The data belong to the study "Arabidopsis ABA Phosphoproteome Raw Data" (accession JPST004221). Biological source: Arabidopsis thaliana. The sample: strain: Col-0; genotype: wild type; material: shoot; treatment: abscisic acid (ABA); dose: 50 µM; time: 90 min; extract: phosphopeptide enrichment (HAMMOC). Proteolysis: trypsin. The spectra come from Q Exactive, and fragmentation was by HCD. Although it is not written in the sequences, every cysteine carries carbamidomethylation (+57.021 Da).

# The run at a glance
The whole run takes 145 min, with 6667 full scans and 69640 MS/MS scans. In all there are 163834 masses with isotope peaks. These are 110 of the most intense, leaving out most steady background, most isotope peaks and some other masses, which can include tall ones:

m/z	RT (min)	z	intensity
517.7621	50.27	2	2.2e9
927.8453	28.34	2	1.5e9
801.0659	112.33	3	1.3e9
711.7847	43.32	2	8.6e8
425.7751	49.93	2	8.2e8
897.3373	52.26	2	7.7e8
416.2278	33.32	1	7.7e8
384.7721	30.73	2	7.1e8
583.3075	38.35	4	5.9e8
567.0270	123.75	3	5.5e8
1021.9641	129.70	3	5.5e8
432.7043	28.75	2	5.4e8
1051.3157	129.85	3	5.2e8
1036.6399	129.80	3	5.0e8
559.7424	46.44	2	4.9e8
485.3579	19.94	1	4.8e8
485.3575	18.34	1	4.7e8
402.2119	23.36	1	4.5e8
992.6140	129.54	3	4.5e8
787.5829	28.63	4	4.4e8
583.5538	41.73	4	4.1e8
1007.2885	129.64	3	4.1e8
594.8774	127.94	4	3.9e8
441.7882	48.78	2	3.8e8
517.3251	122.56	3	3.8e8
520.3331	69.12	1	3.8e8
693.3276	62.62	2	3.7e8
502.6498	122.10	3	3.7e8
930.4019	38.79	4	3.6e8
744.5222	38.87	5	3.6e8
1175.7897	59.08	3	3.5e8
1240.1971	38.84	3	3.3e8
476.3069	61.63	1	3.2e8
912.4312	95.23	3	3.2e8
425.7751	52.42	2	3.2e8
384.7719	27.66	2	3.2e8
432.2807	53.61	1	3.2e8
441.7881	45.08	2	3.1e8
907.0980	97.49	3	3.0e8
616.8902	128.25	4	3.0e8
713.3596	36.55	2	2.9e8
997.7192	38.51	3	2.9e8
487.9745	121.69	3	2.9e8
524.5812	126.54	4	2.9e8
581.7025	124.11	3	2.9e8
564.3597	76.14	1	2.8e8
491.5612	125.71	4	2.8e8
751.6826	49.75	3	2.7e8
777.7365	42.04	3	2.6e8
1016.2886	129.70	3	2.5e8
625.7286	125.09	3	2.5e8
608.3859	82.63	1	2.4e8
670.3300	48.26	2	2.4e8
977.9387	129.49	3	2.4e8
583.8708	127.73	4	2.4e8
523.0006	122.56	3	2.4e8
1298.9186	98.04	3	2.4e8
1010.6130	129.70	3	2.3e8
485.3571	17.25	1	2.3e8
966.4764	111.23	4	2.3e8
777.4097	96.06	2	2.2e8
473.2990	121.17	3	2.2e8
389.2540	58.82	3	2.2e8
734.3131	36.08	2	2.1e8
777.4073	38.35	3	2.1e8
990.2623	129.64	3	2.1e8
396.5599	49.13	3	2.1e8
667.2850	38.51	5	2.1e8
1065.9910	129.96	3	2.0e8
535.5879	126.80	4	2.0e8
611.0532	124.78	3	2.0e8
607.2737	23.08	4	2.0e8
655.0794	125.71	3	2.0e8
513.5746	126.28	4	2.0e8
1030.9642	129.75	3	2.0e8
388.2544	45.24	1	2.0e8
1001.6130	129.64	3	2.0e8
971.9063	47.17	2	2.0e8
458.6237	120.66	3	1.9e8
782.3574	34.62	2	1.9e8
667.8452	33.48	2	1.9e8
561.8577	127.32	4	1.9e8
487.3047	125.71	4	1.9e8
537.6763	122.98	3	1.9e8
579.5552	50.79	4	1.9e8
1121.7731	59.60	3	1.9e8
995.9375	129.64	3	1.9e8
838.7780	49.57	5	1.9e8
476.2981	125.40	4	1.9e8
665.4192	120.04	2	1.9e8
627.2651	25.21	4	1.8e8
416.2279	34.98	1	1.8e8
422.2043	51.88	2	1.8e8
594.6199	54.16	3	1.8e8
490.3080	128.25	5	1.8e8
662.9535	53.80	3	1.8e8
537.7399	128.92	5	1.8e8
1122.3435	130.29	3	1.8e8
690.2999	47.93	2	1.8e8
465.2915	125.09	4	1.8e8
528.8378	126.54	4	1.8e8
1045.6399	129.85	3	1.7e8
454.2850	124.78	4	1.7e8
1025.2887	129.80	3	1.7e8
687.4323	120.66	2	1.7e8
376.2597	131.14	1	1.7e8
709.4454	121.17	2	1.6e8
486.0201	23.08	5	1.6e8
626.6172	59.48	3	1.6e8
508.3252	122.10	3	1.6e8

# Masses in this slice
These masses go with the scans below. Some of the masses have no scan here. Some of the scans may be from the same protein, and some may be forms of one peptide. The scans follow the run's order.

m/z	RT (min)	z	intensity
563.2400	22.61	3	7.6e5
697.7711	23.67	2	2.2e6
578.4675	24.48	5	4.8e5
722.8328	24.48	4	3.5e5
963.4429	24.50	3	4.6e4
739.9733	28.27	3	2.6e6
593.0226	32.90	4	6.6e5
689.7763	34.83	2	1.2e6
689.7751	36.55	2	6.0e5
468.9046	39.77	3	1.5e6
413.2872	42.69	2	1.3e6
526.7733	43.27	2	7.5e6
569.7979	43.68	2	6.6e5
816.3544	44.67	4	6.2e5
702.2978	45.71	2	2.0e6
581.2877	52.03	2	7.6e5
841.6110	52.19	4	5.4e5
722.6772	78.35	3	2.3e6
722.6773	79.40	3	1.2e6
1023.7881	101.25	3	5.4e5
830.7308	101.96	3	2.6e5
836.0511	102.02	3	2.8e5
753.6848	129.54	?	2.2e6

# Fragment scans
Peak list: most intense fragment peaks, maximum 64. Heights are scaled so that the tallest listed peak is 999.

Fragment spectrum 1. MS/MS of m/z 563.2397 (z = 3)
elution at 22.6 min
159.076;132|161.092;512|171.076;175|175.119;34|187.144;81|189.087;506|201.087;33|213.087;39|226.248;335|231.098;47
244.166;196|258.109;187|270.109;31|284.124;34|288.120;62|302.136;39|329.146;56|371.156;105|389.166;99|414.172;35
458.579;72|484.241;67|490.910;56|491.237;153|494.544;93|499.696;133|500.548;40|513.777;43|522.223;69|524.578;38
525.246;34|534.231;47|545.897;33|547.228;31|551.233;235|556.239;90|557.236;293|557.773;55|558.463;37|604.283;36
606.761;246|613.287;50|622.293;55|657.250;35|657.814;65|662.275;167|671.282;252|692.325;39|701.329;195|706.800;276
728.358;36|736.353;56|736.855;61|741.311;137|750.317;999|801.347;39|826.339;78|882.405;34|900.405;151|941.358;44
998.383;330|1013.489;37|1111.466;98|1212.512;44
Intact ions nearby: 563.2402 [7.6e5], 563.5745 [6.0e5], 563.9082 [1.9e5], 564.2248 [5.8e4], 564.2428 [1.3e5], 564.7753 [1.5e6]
Proposed peptide: STSAETIGDGDKDS[Phospho]PK
Posterior probability: 99%
Other possibilities: nothing close
From: La-related protein 1A (LARP1A, Q940X9)
Assignments: int(SA) at 159.08; a2 at 161.09; b2-H2O at 171.08; b2 at 189.09; int(AE) at 201.09; int(ET-H2O) at 213.09; int(ET) at 231.10; y2 at 244.17; b3-H2O at 258.11; int(SAE-H2O) at 270.11; int(AET-H2O) at 284.12; int(SAE) at 288.12; int(AET) at 302.14; b4-H2O at 329.15; int(TSAE) at 389.17; y9 2+ at 499.70; y14 3+ at 500.55; y15 3+ at 534.23; y10-H2O 2+ at 547.23; y10 2+ at 556.24; precursor-H2O 3+ at 557.24; y11-H3PO4 2+ at 557.77; y11 2+ at 606.76; y12-H3PO4 2+ at 622.29; y13-H3PO4 2+ at 657.81; y12-H2O 2+ at 662.28; y12 2+ at 671.28; y14-H3PO4 2+ at 701.33; y13 2+ at 706.80; y7-H3PO4 at 728.36; y14-H2O 2+ at 741.31; y14 2+ at 750.32; y7 at 826.34; y9-H3PO4 at 900.41; y8 at 941.36; y9 at 998.38; y10-H3PO4 at 1013.49; y10 at 1111.47; y11 at 1212.51

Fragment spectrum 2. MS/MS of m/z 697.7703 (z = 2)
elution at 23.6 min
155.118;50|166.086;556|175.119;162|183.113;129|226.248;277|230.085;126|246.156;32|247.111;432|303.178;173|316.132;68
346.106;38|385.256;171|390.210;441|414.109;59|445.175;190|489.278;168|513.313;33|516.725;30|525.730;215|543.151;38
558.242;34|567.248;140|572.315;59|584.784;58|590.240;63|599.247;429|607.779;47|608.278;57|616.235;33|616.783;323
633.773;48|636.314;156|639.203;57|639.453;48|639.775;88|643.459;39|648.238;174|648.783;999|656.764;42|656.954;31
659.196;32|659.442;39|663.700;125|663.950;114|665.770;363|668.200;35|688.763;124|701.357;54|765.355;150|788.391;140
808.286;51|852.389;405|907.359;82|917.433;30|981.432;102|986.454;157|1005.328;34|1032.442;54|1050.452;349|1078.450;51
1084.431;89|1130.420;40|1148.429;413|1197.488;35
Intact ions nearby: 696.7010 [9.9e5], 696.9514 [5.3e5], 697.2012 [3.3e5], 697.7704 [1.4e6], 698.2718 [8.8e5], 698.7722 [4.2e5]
Proposed peptide: VM[Oxidation]S[Phospho]ESEM[Oxidation]VSGAR
Posterior probability: 99%
Other possibilities: nothing close
From: RING-type E3 ubiquitin transferase (At1g52780, F4IEK8)
Assignments: y1 at 175.12; b2-CH4SO at 183.11; y2 at 246.16; b2 at 247.11; y3 at 303.18; b3-H3PO4 at 316.13; y4 at 390.21; b3 at 414.11; b4-H3PO4 at 445.18; y5 at 489.28; y10-H3PO4 2+ at 525.73; b4 at 543.15; y6-CH4SO at 572.32; y11-H3PO4 2+ at 599.25; y11-CH4SO 2+ at 616.24; y6 at 636.31; y11 2+ at 648.24; precursor-H3PO4 2+ at 648.78; precursor-CH4SO 2+ at 665.77; precursor-H2O 2+ at 688.76; y7-CH4SO at 701.36; y7 at 765.36; y8-CH4SO at 788.39; b7-H3PO4 at 808.29; y8 at 852.39; b8-H3PO4 at 907.36; y9-CH4SO at 917.43; y9 at 981.43; b8 at 1005.33; y10-H3PO4 at 1050.45; y10-CH4SO at 1084.43; y10-H2O at 1130.42; y10 at 1148.43; y11-H3PO4 at 1197.49

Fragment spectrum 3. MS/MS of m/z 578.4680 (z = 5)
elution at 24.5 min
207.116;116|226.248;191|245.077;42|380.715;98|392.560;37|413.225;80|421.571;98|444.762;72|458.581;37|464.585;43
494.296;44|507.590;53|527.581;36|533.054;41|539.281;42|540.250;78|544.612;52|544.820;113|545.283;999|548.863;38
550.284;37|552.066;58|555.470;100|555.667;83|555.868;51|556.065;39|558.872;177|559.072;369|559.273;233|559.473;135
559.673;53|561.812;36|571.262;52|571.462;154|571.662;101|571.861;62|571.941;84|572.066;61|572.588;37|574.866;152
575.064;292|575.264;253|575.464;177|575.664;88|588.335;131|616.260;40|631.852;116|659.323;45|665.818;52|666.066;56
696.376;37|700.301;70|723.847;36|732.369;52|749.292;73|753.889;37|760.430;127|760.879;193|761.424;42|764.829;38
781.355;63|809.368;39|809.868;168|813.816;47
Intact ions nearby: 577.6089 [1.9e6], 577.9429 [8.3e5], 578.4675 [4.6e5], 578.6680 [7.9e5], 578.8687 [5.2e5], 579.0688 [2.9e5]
Proposed peptide: NDKEENKDES[Phospho]LDESSTVKPIHHTR
Posterior probability: 90%
Other possibilities: nothing close
From: F1L3.1 (Q9LNS2)
Assignments: y3 2+ at 207.12; y6 2+ at 380.72; y10 3+ at 392.56; y3 at 413.23; y11 3+ at 421.57; y7 2+ at 444.76; y12 3+ at 464.59; y8 2+ at 494.30; y9 2+ at 544.82; y4 at 550.28; precursor-H3PO4 5+ at 558.87; precursor-H3PO4 5+ M+1 at 559.07; precursor-H3PO4 5+ M+2 at 559.27; precursor-H3PO4 5+ M+3 at 559.47; precursor-H2O 5+ at 574.87; precursor-NH3 5+ at 575.06; precursor-NH3 5+ M+1 at 575.26; precursor-NH3 5+ M+2 at 575.46; precursor-NH3 5+ M+3 at 575.66; y10 2+ at 588.34; b5 at 616.26; y11 2+ at 631.85; y12 2+ at 696.38; b12-H3PO4 2+ at 700.30; b12 2+ at 749.29; y13 2+ at 753.89; b13-H3PO4 2+ at 764.83; b13 2+ at 813.82

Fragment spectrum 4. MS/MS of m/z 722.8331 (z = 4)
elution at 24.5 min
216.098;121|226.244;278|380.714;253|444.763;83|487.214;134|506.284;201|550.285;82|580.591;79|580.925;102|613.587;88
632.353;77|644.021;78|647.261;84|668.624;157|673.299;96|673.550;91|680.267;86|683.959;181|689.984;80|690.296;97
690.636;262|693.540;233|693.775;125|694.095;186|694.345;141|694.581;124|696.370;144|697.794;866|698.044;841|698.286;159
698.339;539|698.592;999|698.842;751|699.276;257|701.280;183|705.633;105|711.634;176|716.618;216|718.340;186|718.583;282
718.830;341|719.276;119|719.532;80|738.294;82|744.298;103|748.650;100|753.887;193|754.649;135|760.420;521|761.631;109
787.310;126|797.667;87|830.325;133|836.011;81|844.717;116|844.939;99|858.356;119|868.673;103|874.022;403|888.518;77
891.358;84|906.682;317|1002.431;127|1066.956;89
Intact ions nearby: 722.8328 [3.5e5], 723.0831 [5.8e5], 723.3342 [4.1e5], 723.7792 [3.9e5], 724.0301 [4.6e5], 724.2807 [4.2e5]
Same neutral mass as scan 3, at another charge and at about the same time. Recurring here: scan 3's y4, y6 2+, y7 2+, y12 2+ and y13 2+.
Proposed peptide: NDKEENKDES[Phospho]LDESSTVKPIHHTR
Posterior probability: 90%
Other possibilities: nothing close
From: F1L3.1 (Q9LNS2)
Assignments: y6 2+ at 380.71; y7 2+ at 444.76; b4 at 487.21; y4 at 550.29; y12 2+ at 696.37; precursor-H3PO4 4+ at 698.34; precursor-H3PO4 4+ M+1 at 698.59; precursor-H3PO4 4+ M+2 at 698.84; y13 2+ at 753.89; y6 at 760.42; y15-H3PO4 2+ at 844.94; y7 at 888.52

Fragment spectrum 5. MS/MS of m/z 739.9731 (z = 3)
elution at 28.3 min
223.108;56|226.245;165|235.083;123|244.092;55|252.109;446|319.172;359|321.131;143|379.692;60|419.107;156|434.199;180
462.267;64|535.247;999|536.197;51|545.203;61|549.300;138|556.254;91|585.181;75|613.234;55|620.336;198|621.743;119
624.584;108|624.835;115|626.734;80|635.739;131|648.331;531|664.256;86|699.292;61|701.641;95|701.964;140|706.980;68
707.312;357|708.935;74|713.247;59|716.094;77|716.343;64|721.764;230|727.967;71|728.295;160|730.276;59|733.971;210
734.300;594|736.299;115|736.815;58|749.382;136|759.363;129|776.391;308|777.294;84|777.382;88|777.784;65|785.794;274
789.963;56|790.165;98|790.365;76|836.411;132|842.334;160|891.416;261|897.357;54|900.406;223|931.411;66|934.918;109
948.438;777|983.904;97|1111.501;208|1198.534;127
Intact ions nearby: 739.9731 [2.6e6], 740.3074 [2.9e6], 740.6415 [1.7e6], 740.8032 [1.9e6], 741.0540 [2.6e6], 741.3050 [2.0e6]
Proposed peptide: NHS[Phospho]PSKDSSSYGDQITDSGR
Posterior probability: 99%
Other possibilities: nothing close
From: hypothetical protein (AT9943_LOCUS19082, A0A7G2FEF9)
Assignments: b2-NH3 at 235.08; int(DQ) at 244.09; b2 at 252.11; y3 at 319.17; b3-H3PO4 at 321.13; y7-H2O 2+ at 379.69; b3 at 419.11; y4 at 434.20; y5 at 535.25; b10-H2O 2+ at 545.20; y10 2+ at 556.25; b5-H2O at 585.18; b11-H2O 2+ at 626.73; b11 2+ at 635.74; y6 at 648.33; b12 2+ at 664.26; precursor-H3PO4 3+ at 707.31; b13-NH3 2+ at 713.25; b13 2+ at 721.76; precursor-H2O 3+ at 733.97; precursor-NH3 3+ at 734.30; y7-NH3 at 759.36; y7 at 776.39; b14 2+ at 785.79; b15 2+ at 842.33; y8 at 891.42; y17 2+ at 900.41; y9-NH3 at 931.41; y18-H3PO4 2+ at 934.92; y9 at 948.44; y18 2+ at 983.90; y10 at 1111.50; y11 at 1198.53

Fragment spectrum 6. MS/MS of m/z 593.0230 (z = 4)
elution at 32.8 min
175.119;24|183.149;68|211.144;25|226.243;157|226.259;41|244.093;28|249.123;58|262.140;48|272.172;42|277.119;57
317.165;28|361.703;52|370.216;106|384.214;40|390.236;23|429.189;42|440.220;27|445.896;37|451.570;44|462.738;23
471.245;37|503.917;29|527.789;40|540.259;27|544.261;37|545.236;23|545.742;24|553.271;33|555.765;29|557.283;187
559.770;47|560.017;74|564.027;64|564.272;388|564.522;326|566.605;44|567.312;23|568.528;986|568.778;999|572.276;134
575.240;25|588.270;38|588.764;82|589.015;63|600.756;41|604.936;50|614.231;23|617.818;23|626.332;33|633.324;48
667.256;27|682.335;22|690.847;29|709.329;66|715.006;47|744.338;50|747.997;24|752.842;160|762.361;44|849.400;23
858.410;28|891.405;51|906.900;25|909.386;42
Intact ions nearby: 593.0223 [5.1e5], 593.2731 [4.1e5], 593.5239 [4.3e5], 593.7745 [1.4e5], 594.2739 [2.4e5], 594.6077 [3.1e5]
Proposed peptide: KYQHPISSLQS[Phospho]EEENEKDK
Posterior probability: 99%
Other possibilities: nothing close
From: F1L3.1 (Q9LNS2)
Assignments: y2 at 262.14; y5 2+ at 317.17; b6 2+ at 384.21; y3 at 390.24; int(YQH) at 429.19; b8-NH3 2+ at 462.74; b8 2+ at 471.25; b9 2+ at 527.79; b4-NH3 at 540.26; y9-H3PO4 2+ at 545.24; y9-H3PO4 2+ M+1 at 545.74; b4 at 557.28; precursor-H3PO4 4+ at 568.53; precursor-H3PO4 4+ M+1 at 568.78; precursor-NH3 4+ at 588.76; precursor-NH3 4+ M+1 at 589.02; y15 3+ at 604.94; b11-H3PO4 2+ at 626.33; y5 at 633.32; b12-H3PO4 2+ at 690.85; y12-H3PO4 2+ at 709.33; y13-H3PO4 2+ at 752.84; y6 at 762.36; y7 at 891.41; y15 2+ at 906.90

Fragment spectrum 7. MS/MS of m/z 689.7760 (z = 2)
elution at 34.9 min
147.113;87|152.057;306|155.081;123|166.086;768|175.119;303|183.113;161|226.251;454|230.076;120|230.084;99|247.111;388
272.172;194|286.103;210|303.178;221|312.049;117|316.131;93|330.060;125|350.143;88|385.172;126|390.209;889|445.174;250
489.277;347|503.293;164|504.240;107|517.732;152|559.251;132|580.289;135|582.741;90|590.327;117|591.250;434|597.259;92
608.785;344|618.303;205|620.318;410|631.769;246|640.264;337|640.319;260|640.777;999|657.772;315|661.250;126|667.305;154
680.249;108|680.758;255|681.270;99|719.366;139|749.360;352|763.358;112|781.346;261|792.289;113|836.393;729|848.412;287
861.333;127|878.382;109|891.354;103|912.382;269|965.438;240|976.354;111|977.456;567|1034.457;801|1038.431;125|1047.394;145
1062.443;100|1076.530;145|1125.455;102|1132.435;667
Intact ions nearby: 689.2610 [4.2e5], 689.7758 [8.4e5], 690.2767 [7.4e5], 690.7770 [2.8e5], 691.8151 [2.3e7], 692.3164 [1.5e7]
Against scan 2, the neutral mass is about 15.99 Da lighter. Recurring here: scan 2's b2, y1, y3, y4 and y5. Shifted by that mass: scan 2's y6 to 620.32, y7 to 749.36, y8 to 836.39, y9 to 965.44, y10 to 1132.44.
Proposed peptide: VM[Oxidation]S[Phospho]ESEMVSGAR
Posterior probability: 99%
Other possibilities: nothing close
From: RING-type E3 ubiquitin transferase (At1g52780, F4IEK8)
Assignments: y1 at 175.12; b2-CH4SO at 183.11; b2 at 247.11; y3 at 303.18; b3-H3PO4 at 316.13; y4 at 390.21; b4-H3PO4 at 445.17; y5 at 489.28; y10-H3PO4 2+ at 517.73; y11-H3PO4 2+ at 591.25; y6 at 620.32; precursor-CH4SO 2+ at 657.77; b6-H3PO4 at 661.25; y7 at 749.36; b7-H3PO4 at 792.29; y8 at 836.39; b8-H3PO4 at 891.35; y9 at 965.44; y10-H3PO4 at 1034.46; y10 at 1132.44

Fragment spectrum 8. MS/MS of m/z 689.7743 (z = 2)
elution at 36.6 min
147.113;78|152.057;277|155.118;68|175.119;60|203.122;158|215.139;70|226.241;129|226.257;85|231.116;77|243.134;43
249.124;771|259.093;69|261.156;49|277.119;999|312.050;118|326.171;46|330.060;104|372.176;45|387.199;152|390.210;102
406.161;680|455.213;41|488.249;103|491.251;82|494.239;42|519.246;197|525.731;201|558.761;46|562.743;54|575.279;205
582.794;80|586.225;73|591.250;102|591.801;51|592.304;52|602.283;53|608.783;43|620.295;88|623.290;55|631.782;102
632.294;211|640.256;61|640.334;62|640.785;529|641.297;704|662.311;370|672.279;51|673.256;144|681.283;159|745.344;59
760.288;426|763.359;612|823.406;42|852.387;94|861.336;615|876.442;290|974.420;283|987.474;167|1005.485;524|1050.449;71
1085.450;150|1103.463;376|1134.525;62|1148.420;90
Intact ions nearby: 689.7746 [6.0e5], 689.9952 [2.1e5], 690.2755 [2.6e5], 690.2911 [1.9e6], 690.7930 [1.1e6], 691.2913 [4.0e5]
Against scan 2, the neutral mass is about 15.99 Da lighter. Recurring here: that scan's y1, y4, y8 and y10. Shifted by that mass: scan 2's b2 to 231.12.
Proposed peptide: VMS[Phospho]ESEM[Oxidation]VSGAR
Posterior probability: 85%
Other possibilities: nothing close
From: RING-type E3 ubiquitin transferase (At1g52780, F4IEK8)
Assignments: y1 at 175.12; a2 at 203.12; b2 at 231.12; y4 at 390.21; y10-H3PO4 2+ at 525.73; y11-H3PO4 2+ at 591.25; precursor-H3PO4 2+ at 640.79; y8 at 852.39; y10-H3PO4 at 1050.45; y10 at 1148.42

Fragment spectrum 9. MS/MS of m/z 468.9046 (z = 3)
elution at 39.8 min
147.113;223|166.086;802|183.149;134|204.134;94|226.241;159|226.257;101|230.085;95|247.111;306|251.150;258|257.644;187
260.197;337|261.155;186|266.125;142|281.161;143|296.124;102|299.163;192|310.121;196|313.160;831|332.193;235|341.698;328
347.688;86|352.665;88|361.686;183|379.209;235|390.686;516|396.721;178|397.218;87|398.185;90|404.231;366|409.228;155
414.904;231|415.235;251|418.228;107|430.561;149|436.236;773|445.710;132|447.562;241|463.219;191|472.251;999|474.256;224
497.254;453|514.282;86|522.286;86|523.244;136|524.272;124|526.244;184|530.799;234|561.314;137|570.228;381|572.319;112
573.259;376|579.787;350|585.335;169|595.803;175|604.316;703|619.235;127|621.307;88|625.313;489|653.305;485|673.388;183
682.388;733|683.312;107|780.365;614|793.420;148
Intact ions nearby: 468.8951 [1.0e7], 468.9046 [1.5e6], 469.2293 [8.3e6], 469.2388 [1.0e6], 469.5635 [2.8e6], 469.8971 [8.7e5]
Proposed peptide: S[Phospho]RSAHIAGGIDIK
Posterior probability: 70%
Other possibilities: SRS[Phospho]AHIAGGIDIK (20%)
From: F1L3.1 (Q9LNS2)
Assignments (top candidate): y1 at 147.11; y2 at 260.20; b5 2+ at 310.12; b3-H3PO4 at 313.16; y10 3+ at 332.19; b11-H3PO4 2+ at 524.27; b11 2+ at 573.26; b5 at 619.24; y7 at 673.39

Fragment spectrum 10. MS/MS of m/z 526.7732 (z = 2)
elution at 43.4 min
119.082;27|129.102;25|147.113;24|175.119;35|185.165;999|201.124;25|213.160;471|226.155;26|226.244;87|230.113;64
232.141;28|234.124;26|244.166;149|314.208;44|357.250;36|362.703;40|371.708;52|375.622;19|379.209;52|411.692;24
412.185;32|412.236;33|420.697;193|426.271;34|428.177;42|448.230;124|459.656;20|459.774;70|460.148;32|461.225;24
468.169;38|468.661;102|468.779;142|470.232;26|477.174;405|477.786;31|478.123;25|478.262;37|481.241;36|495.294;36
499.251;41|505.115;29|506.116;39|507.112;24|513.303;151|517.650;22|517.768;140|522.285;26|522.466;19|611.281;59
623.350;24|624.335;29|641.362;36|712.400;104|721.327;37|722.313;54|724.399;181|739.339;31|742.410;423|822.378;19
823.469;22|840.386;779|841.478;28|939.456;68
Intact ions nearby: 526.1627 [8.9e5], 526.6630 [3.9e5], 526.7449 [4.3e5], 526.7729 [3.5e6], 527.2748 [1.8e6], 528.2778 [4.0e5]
Proposed peptide: LVTQSS[Phospho]LPK
Posterior probability: 75%
Other possibilities: LVTQS[Phospho]SLPK (20%)
From: F1L3.1 (Q9LNS2)
Assignments (top candidate): y1-H2O at 129.10; y1 at 147.11; a2 at 185.17; int(VT) at 201.12; b2 at 213.16; y2-H2O at 226.16; int(TQ) at 230.11; y2 at 244.17; b3 at 314.21; y3 at 357.25; y7-H3PO4 2+ at 371.71; y7-H2O 2+ at 411.69; y7-NH3 2+ at 412.19; y7 2+ at 420.70; y4-H3PO4 at 426.27; y8-H2O 2+ at 461.23; y8 2+ at 470.23; precursor-H3PO4 2+ at 477.79; y5-H3PO4 at 513.30; precursor-H2O 2+ at 517.77; y5 at 611.28; y6-H3PO4 at 641.36; y6-H2O at 721.33; y6-NH3 at 722.31; y6 at 739.34; y7-H3PO4 at 742.41; y7-H2O at 822.38; y7 at 840.39; y8-H3PO4 at 841.48; y8 at 939.46

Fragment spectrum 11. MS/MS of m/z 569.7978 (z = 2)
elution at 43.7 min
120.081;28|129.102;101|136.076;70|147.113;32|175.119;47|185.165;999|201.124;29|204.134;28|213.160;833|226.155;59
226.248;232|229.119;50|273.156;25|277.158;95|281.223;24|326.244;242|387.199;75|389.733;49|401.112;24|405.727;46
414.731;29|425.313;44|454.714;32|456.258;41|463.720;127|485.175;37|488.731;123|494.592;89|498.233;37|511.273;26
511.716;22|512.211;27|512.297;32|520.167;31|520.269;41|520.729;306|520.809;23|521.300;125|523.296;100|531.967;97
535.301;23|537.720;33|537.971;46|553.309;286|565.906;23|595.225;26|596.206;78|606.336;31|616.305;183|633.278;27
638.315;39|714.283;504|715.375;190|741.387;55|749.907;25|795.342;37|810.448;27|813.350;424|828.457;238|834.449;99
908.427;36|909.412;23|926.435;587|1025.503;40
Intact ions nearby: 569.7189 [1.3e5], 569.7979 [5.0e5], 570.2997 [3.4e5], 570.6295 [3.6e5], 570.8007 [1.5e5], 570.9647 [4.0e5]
Proposed peptide: LVIVTQNS[Phospho]GK
Posterior probability: 99%
Other possibilities: nothing close
From: La-related protein 1A (LARP1A, Q940X9)
Assignments: y1-H2O at 129.10; y1 at 147.11; a2 at 185.17; int(VT) at 201.12; y2 at 204.13; b2 at 213.16; y3-H3PO4 at 273.16; b3 at 326.24; y4-H3PO4 at 387.20; y8-H3PO4 2+ at 414.73; b4 at 425.31; y8-H2O 2+ at 454.71; y8 2+ at 463.72; y4 at 485.18; precursor-H3PO4 2+ at 520.81; y5-H2O at 595.23; y5-NH3 at 596.21; y6-H3PO4 at 616.31; y6 at 714.28; y7-H3PO4 at 715.38; y7-H2O at 795.34; y7 at 813.35; y8-H3PO4 at 828.46; y8-H2O at 908.43; y8-NH3 at 909.41; y8 at 926.44; y9 at 1025.50

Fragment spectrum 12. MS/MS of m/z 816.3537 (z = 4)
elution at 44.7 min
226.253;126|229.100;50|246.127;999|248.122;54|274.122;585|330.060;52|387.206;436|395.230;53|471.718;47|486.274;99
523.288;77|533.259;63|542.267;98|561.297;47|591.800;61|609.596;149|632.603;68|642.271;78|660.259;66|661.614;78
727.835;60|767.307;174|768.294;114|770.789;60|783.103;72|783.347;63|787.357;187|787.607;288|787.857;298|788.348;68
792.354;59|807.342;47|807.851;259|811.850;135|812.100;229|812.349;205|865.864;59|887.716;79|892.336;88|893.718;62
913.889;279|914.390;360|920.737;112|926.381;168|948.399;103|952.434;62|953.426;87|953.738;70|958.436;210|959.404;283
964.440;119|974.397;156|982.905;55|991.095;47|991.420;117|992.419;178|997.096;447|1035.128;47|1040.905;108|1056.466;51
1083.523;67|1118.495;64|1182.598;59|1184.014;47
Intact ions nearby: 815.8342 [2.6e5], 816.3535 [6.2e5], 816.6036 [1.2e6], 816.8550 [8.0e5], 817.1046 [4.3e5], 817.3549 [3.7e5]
Proposed peptide: CLLVGTHSSQVSS[Phospho]PDCGNNINHEDREEK
Posterior probability: 85%
Other possibilities: nothing close
From: hypothetical protein (AT9943_LOCUS19082, A0A7G2FEF9)
Assignments: a2 at 246.13; b2 at 274.12; b3 at 387.21; y7 2+ at 471.72; b4 at 486.27; b10-H2O 2+ at 533.26; b10 2+ at 542.27; y4 at 561.30; b11 2+ at 591.80; y15 3+ at 609.60; y12 2+ at 727.84; y6-H2O at 787.36; y6-NH3 at 788.35; y13 2+ at 807.85; precursor-H2O 4+ at 811.85; precursor-NH3 4+ at 812.10; precursor-NH3 4+ M+1 at 812.35; y15 2+ at 913.89; y15 2+ M+1 at 914.39; y24 3+ at 926.38; y16-H3PO4 2+ at 948.40; y25 3+ at 959.40; y26 3+ at 997.10; y17 2+ at 1040.91; y8 at 1056.47; b10 at 1083.52; b11 at 1182.60

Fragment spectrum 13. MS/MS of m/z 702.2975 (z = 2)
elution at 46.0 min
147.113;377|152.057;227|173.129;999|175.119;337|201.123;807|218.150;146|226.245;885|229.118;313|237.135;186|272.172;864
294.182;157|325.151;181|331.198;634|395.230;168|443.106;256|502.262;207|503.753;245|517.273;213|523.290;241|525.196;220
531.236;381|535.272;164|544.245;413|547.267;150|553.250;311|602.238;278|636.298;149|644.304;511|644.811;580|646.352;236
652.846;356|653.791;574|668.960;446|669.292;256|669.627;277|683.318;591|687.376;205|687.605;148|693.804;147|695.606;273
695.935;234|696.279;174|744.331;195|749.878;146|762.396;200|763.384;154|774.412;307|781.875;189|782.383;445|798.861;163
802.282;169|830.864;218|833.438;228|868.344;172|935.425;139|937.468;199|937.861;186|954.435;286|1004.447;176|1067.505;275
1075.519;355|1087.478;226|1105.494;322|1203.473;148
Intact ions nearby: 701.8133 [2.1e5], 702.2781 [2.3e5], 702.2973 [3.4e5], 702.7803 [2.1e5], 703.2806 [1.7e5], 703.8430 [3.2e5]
Proposed peptide: SITS[Phospho]GDNFGNPSK
Posterior probability: 95%
Other possibilities: nothing close
From: La-related protein 1A (LARP1A, Q940X9)
Assignments: y1 at 147.11; a2 at 173.13; b2 at 201.12; y3 at 331.20; y5 at 502.26; y11-H3PO4 2+ at 553.25; y11 2+ at 602.24; y9 at 935.43; y10-H3PO4 at 1004.45; y11-H3PO4 at 1105.49; y11 at 1203.47

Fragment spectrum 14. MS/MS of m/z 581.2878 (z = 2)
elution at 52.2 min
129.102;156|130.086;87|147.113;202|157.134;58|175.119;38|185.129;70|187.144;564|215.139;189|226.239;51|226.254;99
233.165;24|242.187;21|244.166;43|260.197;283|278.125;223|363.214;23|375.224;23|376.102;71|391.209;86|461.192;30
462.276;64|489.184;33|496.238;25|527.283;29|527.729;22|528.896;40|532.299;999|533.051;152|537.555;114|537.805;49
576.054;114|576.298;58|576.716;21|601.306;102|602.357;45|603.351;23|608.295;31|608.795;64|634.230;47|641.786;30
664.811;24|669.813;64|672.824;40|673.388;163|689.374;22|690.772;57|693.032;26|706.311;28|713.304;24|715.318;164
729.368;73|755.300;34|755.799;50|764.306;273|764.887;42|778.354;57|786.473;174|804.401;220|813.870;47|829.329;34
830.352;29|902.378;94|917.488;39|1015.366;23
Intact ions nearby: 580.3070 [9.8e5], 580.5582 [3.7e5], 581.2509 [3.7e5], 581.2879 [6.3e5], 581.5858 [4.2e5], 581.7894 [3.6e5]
Proposed peptide: S[Phospho]AHIAGGIDIK
Posterior probability: 99%
Other possibilities: nothing close
From: F1L3.1 (Q9LNS2)
Assignments: y1-H2O at 129.10; y1-NH3 at 130.09; y1 at 147.11; int(IA-CO) at 157.13; int(IA) at 185.13; y2-H2O at 242.19; y2 at 260.20; b3-H3PO4 at 278.13; y3 at 375.22; b3 at 376.10; b4-H3PO4 at 391.21; a4 at 461.19; b4 at 489.18; precursor-H3PO4 2+ at 532.30; y6 at 602.36; y7 at 673.39; b8-H3PO4 at 689.37; y8 at 786.47; b9-H3PO4 at 804.40; b9 at 902.38; b10-H3PO4 at 917.49

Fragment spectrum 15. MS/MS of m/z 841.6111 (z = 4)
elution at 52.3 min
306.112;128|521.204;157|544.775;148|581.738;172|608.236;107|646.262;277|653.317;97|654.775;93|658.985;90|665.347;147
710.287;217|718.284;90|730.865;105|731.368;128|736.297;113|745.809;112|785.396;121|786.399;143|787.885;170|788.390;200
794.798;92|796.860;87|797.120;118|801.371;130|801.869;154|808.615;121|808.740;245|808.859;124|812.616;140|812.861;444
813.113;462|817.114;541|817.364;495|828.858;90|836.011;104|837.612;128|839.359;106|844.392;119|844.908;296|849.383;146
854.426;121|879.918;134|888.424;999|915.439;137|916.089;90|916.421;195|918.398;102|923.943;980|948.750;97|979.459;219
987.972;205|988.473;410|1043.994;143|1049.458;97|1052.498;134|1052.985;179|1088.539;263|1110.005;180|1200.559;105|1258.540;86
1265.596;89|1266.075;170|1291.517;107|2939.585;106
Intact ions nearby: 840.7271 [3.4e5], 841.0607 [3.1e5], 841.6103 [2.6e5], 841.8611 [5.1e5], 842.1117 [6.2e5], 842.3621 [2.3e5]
Proposed peptide: M[Oxidation]ASSQSQLS[Phospho]EDEQASNNMIQPHHHQASFK
Posterior probability: 99%
Other possibilities: nothing close
From: F1L3.1 (Q9LNS2)
Assignments: b3 at 306.11; b5 at 521.20; y9 2+ at 544.78; b6 at 608.24; y17 3+ at 658.99; y11 2+ at 665.35; b7-H2O at 718.28; y12 2+ at 730.87; y12 2+ M+1 at 731.37; b7 at 736.30; y13 2+ at 787.89; y13 2+ M+1 at 788.39; precursor-H3PO4 4+ at 817.11; precursor-H3PO4 4+ M+1 at 817.36; y14 2+ at 844.91; b8 at 849.38; y7 at 854.43; y15-NH3 2+ at 879.92; y15 2+ at 888.42; y16-NH3 2+ at 915.44; b9-H3PO4 at 918.40; y16 2+ at 923.94; y17-NH3 2+ at 979.46; y17 2+ at 987.97; y17 2+ M+1 at 988.47; y18 2+ at 1052.50; y9 at 1088.54; y19 2+ at 1110.01; b12-H3PO4 at 1291.52

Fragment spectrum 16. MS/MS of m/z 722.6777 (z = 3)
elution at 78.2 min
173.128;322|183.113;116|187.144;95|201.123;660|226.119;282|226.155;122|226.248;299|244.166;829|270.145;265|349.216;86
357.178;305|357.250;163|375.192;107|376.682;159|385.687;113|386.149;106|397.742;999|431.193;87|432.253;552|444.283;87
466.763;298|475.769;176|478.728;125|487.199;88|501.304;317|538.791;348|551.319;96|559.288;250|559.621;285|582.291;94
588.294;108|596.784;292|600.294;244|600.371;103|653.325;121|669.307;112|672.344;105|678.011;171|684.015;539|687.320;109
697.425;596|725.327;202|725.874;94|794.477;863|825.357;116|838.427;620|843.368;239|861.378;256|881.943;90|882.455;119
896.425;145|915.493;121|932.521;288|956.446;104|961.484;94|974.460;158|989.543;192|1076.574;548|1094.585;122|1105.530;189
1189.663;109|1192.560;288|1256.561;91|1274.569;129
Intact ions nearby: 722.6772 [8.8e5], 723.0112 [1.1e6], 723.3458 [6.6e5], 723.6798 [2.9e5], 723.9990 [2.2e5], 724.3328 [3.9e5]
Proposed peptide: LSSSPQCTLSGSS[Phospho]PPVGSLPK
Posterior probability: 95%
Other possibilities: nothing close
From: La-related protein 1A (LARP1A, Q940X9)
Assignments: a2 at 173.13; b2-H2O at 183.11; b2 at 201.12; int(PQ) at 226.12; y2-H2O at 226.16; y2 at 244.17; b3-H2O at 270.15; y7 2+ at 349.22; b4-H2O at 357.18; y3 at 357.25; b4 at 375.19; int(PQC) at 386.15; y8 2+ at 397.74; y9-H3PO4 2+ at 432.25; y4 at 444.28; y10-H3PO4 2+ at 475.77; int(PQCT) at 487.20; y5 at 501.30; int(PPVGSL) at 551.32; b6-H2O at 582.29; y12 2+ at 596.78; b6 at 600.29; y6 at 600.37; y13 2+ at 653.33; y7 at 697.43; y8 at 794.48; b8-H2O at 843.37; b8 at 861.38; y17 2+ at 896.43; b9-H2O at 956.45; y9 at 961.48; b9 at 974.46; y12-H3PO4 at 1094.59; y11 at 1105.53; y12 at 1192.56; b13-H3PO4 at 1274.57

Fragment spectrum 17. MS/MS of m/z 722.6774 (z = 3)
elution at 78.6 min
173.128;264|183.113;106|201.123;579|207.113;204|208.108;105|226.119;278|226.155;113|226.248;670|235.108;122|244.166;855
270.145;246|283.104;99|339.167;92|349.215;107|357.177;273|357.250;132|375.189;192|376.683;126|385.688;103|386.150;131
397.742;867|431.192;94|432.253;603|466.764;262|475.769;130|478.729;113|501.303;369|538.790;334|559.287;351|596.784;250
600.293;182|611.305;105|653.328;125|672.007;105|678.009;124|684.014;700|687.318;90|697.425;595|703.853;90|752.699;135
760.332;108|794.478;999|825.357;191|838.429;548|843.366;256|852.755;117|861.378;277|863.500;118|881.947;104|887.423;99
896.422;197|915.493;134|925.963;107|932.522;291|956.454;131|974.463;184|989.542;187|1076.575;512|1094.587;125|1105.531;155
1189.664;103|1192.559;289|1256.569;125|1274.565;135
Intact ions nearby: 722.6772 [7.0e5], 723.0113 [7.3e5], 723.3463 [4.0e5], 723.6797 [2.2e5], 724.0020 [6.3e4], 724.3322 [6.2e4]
The same precursor as scan 16 and at about the same time. The peaks in common include that scan's y7 2+, y8, y8 2+, y11, y12, y12 2+, y13 2+ and y17 2+.
Proposed peptide: LSSSPQCTLSGSS[Phospho]PPVGSLPK
Posterior probability: 95%
Other possibilities: nothing close
From: La-related protein 1A (LARP1A, Q940X9)
Assignments: a2 at 173.13; b2-H2O at 183.11; b2 at 201.12; int(PQ) at 226.12; y2-H2O at 226.16; y2 at 244.17; b3-H2O at 270.15; y7 2+ at 349.22; b4-H2O at 357.18; y3 at 357.25; b4 at 375.19; int(PQC) at 386.15; y8 2+ at 397.74; y9-H3PO4 2+ at 432.25; y10-H3PO4 2+ at 475.77; y5 at 501.30; y12 2+ at 596.78; y13 2+ at 653.33; int(PQCTLS) at 687.32; y7 at 697.43; y14 2+ at 703.85; b7 at 760.33; y8 at 794.48; b8-H2O at 843.37; b8 at 861.38; y9-H3PO4 at 863.50; y17-H2O 2+ at 887.42; y17 2+ at 896.42; b9-H2O at 956.45; b9 at 974.46; y12-H3PO4 at 1094.59; y11 at 1105.53; y12 at 1192.56; b13-H3PO4 at 1274.57

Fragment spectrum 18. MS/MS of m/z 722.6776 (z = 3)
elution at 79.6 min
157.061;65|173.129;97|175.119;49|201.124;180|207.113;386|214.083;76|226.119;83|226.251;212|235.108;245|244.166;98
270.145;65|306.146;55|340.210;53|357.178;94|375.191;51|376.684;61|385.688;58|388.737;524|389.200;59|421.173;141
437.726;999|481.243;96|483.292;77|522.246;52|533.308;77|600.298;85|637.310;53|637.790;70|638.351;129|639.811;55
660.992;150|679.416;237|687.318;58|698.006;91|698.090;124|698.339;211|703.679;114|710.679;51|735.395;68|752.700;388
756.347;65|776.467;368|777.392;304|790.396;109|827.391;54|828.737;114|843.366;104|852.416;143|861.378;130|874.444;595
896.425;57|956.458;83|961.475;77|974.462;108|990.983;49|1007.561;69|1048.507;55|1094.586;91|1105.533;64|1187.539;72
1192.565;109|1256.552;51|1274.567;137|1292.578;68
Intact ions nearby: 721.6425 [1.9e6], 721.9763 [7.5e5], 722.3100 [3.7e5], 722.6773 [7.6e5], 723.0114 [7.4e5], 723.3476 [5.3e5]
The same precursor as scan 16. A modification may sit on another residue here, which would move the fragments between the two sites. Shared peaks include scan 16's b6, b8, b9, y2, y9, y11, y12 and y17 2+.
Proposed peptide: LSSSPQCTLSGSSPPVGS[Phospho]LPK
Posterior probability: 99%
Other possibilities: nothing close
From: La-related protein 1A (LARP1A, Q940X9)
Assignments: a2 at 173.13; b2 at 201.12; int(PQ) at 226.12; y2 at 244.17; b3-H2O at 270.15; y7-H3PO4 2+ at 340.21; b4-H2O at 357.18; b4 at 375.19; y8-H3PO4 2+ at 388.74; y7 2+ at 389.20; y8 2+ at 437.73; y9 2+ at 481.24; y5-H3PO4 at 483.29; b6 at 600.30; y7-H3PO4 at 679.42; int(PQCTLS) at 687.32; y8-H3PO4 at 776.47; y7 at 777.39; b8-H2O at 843.37; b8 at 861.38; y8 at 874.44; y17 2+ at 896.43; b9-H2O at 956.46; y9 at 961.48; b9 at 974.46; y11-H3PO4 at 1007.56; y10 at 1048.51; y12-H3PO4 at 1094.59; y11 at 1105.53; b12-H2O at 1187.54; y12 at 1192.57; b13-H2O at 1274.57; b13 at 1292.58

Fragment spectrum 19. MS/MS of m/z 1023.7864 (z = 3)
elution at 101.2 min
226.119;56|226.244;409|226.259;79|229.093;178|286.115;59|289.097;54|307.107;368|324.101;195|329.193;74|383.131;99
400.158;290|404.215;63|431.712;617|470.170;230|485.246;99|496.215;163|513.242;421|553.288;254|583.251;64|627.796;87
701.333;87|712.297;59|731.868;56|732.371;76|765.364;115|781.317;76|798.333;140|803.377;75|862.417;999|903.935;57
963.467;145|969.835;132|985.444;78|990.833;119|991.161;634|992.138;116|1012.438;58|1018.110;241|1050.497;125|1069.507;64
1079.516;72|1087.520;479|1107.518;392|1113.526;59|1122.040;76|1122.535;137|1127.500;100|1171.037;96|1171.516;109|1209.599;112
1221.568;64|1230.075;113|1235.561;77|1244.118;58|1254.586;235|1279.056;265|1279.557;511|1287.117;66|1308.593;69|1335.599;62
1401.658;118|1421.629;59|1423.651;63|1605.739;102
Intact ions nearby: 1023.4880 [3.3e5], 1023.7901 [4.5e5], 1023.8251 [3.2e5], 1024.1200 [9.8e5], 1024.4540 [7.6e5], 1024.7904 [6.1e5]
Proposed peptide: NNGNISES[Phospho]PPSSSIGFFFGSTPPDSHGPR
Posterior probability: 90%
Other possibilities: nothing close
From: La-related protein 1A (LARP1A, Q940X9)
Assignments: b2 at 229.09; b3 at 286.12; y3 at 329.19; b4-NH3 at 383.13; b4 at 400.16; y8 2+ at 431.71; a5 at 485.25; b5-NH3 at 496.22; b5 at 513.24; y5 at 553.29; b6-NH3 at 583.25; y12 2+ at 627.80; y13 2+ at 701.33; b7-NH3 at 712.30; y7 at 765.36; b8-H3PO4 at 798.33; y15 2+ at 803.38; y8 at 862.42; y9 at 963.47; precursor-NH3 3+ at 1018.11; y10 at 1050.50; y21 2+ at 1087.52; y11 at 1107.52; y22-H3PO4 2+ at 1122.04; y22-H3PO4 2+ M+1 at 1122.54; y24-H3PO4 2+ at 1230.08; y12 at 1254.59; y24 2+ at 1279.06; y24 2+ M+1 at 1279.56; y25 2+ at 1335.60; y13 at 1401.66; b15-H3PO4 at 1423.65; y15 at 1605.74

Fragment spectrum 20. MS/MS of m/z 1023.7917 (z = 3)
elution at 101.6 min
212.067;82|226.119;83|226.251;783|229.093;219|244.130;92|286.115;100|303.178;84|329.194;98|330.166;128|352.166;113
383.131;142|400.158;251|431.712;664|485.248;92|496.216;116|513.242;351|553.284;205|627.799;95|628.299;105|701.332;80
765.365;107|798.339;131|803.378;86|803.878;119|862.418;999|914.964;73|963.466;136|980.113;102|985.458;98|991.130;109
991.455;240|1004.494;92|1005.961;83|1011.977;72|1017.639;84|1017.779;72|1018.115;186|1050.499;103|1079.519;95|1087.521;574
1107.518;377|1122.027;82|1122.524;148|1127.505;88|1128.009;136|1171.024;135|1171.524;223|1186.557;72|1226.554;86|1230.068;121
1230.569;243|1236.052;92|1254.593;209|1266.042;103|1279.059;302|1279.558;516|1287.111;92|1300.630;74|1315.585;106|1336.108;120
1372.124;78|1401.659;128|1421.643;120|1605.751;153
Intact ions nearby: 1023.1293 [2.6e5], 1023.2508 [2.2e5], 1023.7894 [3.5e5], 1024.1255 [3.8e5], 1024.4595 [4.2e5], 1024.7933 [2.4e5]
The same precursor as scan 19 and at about the same time. The peaks in common include that scan's y12, y12 2+, y13, y13 2+, y15, y15 2+, y21 2+ and y24 2+.
Proposed peptide: NNGNISES[Phospho]PPSSSIGFFFGSTPPDSHGPR
Posterior probability: 80%
Other possibilities: nothing close
From: La-related protein 1A (LARP1A, Q940X9), if the peptide is right
Assignments: b2-NH3 at 212.07; b2 at 229.09; b3 at 286.12; y3 at 329.19; int(ISE) at 330.17; int(GFF) at 352.17; b4-NH3 at 383.13; b4 at 400.16; y8 2+ at 431.71; a5 at 485.25; b5-NH3 at 496.22; b5 at 513.24; y5 at 553.28; y12 2+ at 627.80; y12 2+ M+1 at 628.30; y13 2+ at 701.33; y7 at 765.37; b8-H3PO4 at 798.34; y15 2+ at 803.38; y15 2+ M+1 at 803.88; y8 at 862.42; y9 at 963.47; precursor-H3PO4 3+ at 991.13; precursor-H2O 3+ at 1017.78; precursor-NH3 3+ at 1018.12; y10 at 1050.50; y21 2+ at 1087.52; y11 at 1107.52; y22-H3PO4 2+ at 1122.03; y22-H3PO4 2+ M+1 at 1122.52; y22 2+ at 1171.02; y22 2+ M+1 at 1171.52; y23-H3PO4 2+ at 1186.56; y24-H3PO4 2+ at 1230.07; y24-H3PO4 2+ M+1 at 1230.57; y12 at 1254.59; y24 2+ at 1279.06; y24 2+ M+1 at 1279.56; y13 at 1401.66; y15 at 1605.75

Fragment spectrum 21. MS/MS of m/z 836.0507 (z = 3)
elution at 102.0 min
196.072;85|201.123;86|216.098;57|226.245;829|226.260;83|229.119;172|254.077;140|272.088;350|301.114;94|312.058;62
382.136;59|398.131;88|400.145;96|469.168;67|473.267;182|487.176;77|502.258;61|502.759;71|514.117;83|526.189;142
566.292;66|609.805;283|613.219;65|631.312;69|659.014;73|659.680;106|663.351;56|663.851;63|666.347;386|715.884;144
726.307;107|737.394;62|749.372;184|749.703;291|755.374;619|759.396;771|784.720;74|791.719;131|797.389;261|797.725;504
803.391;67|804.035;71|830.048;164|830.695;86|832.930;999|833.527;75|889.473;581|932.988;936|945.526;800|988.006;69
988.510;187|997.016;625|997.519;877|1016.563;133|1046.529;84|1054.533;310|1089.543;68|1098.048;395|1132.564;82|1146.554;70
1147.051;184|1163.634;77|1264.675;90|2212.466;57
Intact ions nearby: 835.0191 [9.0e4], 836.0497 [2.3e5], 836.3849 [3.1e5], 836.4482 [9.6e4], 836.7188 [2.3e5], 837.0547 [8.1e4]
Proposed peptide: GSS[Phospho]SDQSLFSVLSQCSQLRPSR
Posterior probability: 70%
Other possibilities: GS[Phospho]SSDQSLFSVLSQCSQLRPSR (25%)
From: hypothetical protein (AT9943_LOCUS19082, A0A7G2FEF9)
Assignments (top candidate): int(SL) at 201.12; int(QS) at 216.10; b4-H3PO4 at 301.11; b3 at 312.06; y8 2+ at 502.26; y8 2+ M+1 at 502.76; b5 at 514.12; y9 2+ at 566.29; y10 2+ at 609.81; y11 2+ at 666.35; y12 2+ at 715.88; y13 2+ at 759.40; precursor-H3PO4 3+ at 803.39; precursor-H2O 3+ at 830.05; y14 2+ at 832.93; y15 2+ at 889.47; y16 2+ at 932.99; y17-H2O 2+ at 988.01; y17-NH3 2+ at 988.51; y17 2+ at 997.02; y17 2+ M+1 at 997.52; y18 2+ at 1054.53; y19-NH3 2+ at 1089.54; y19 2+ at 1098.05; y20-H3PO4 2+ at 1132.56
Probably mixed in: VETGMIKPGMVVTFAPTGLTTEVK (3+, m/z 836.11): b2 at 229.12; b6 at 631.31; y9 at 945.53; y10 at 1016.56; y11 at 1163.63; y12 at 1264.68

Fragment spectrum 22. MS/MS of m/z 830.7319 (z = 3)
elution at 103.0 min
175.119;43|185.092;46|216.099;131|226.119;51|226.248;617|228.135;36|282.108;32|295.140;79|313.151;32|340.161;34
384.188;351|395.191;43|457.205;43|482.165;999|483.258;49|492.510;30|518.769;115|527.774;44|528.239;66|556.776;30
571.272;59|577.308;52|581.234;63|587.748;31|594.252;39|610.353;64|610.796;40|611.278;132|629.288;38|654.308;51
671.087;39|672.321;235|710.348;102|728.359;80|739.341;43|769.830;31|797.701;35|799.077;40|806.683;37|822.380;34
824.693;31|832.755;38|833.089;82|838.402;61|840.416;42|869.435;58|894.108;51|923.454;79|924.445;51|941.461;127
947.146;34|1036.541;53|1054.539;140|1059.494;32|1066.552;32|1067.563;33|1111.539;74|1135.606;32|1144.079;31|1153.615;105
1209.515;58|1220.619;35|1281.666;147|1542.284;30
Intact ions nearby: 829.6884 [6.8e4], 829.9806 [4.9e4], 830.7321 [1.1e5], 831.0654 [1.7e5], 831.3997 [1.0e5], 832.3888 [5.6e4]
Proposed peptide: DPSLSATPATLVQPSSNAATVPAGS[Phospho]A
Posterior probability: 90%
Other possibilities: nothing close
From: Protein SAWADEE HOMEODOMAIN HOMOLOG 2 (SHH2, Q8RWJ7)
Assignments: a2 at 185.09; y3-H3PO4 at 216.10; int(QP) at 226.12; int(VQ) at 228.14; b3-H2O at 282.11; int(QPS-H2O) at 295.14; int(QPS) at 313.15; y5-H3PO4 at 384.19; b4-H2O at 395.19; int(PSSNA) at 457.21; y5 at 482.17; y6-H3PO4 at 483.26; int(PSSNAA) at 528.24; b6 at 571.27; y6 at 581.23; int(PATLVQ) at 610.35; b7-H2O at 654.31; b7 at 672.32; b9 at 840.42; b10-H2O at 923.45; b10 at 941.46; b11-H2O at 1036.54; b11 at 1054.54; y13-H3PO4 at 1111.54; b12-H2O at 1135.61; b12 at 1153.62; y13 at 1209.52; b13 at 1281.67

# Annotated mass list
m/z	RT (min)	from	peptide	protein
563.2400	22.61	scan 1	STSAETIGDGDKDS[Phospho]PK	LARP1A
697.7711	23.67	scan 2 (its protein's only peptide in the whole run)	VM[Oxidation]S[Phospho]ESEM[Oxidation]VSGAR	RING-type E3 ubiquitin transferase (F4IEK8) (rests on one peptide)
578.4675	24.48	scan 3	NDKEENKDES[Phospho]LDESSTVKPIHHTR	F1L3.1 (Q9LNS2)
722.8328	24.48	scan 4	NDKEENKDES[Phospho]LDESSTVKPIHHTR	F1L3.1 (Q9LNS2)
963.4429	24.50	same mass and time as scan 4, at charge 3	NDKEENKDES[Phospho]LDESSTVKPIHHTR	F1L3.1 (Q9LNS2)
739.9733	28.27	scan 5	NHS[Phospho]PSKDSSSYGDQITDSGR	hypothetical protein (A0A7G2FEF9)
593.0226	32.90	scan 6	KYQHPISSLQS[Phospho]EEENEKDK	F1L3.1 (Q9LNS2)
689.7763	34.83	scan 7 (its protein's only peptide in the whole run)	VM[Oxidation]S[Phospho]ESEMVSGAR	RING-type E3 ubiquitin transferase (F4IEK8) (rests on one peptide)
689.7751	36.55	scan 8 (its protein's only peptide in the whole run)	VMS[Phospho]ESEM[Oxidation]VSGAR	RING-type E3 ubiquitin transferase (F4IEK8) (rests on one peptide)
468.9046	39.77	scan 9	S[Phospho]RSAHIAGGIDIK (site uncertain)	F1L3.1 (Q9LNS2)
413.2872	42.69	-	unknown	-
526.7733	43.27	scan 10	LVTQSS[Phospho]LPK (site uncertain)	F1L3.1 (Q9LNS2)
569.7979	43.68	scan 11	LVIVTQNS[Phospho]GK	LARP1A
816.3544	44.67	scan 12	CLLVGTHSSQVSS[Phospho]PDCGNNINHEDREEK	hypothetical protein (A0A7G2FEF9)
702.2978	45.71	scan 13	SITS[Phospho]GDNFGNPSK	LARP1A
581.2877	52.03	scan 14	S[Phospho]AHIAGGIDIK	F1L3.1 (Q9LNS2)
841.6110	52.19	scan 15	M[Oxidation]ASSQSQLS[Phospho]EDEQASNNMIQPHHHQASFK	F1L3.1 (Q9LNS2)
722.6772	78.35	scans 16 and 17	LSSSPQCTLSGSS[Phospho]PPVGSLPK	LARP1A
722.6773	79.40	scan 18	LSSSPQCTLSGSSPPVGS[Phospho]LPK	LARP1A
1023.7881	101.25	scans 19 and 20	NNGNISES[Phospho]PPSSSIGFFFGSTPPDSHGPR	LARP1A
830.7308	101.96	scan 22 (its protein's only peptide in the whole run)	DPSLSATPATLVQPSSNAATVPAGS[Phospho]A	SHH2 (rests on one peptide)
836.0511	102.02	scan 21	GSS[Phospho]SDQSLFSVLSQCSQLRPSR (site uncertain)	hypothetical protein (A0A7G2FEF9)
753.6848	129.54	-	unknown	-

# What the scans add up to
- Scans 1, 11, 13, 16, 17, 18 and 19: 5 peptides of La-related protein 1A (LARP1A, Q940X9). These scans cover residues 365-393, 483-492, 600-628 and 632-652 of its 826 residues. Scan 20 may belong here too.
- Scans 3, 4, 6, 9, 10, 14 and 15: 6 peptides of F1L3.1 (Q9LNS2). These scans cover residues 225-248, 412-424, 635-653, 708-716 and 1014-1042 of its 1068 residues.
- Scans 5, 12 and 21: 3 peptides of hypothetical protein (AT9943_LOCUS19082, A0A7G2FEF9). These scans cover residues 459-506 and 835-856 of its 1674 residues.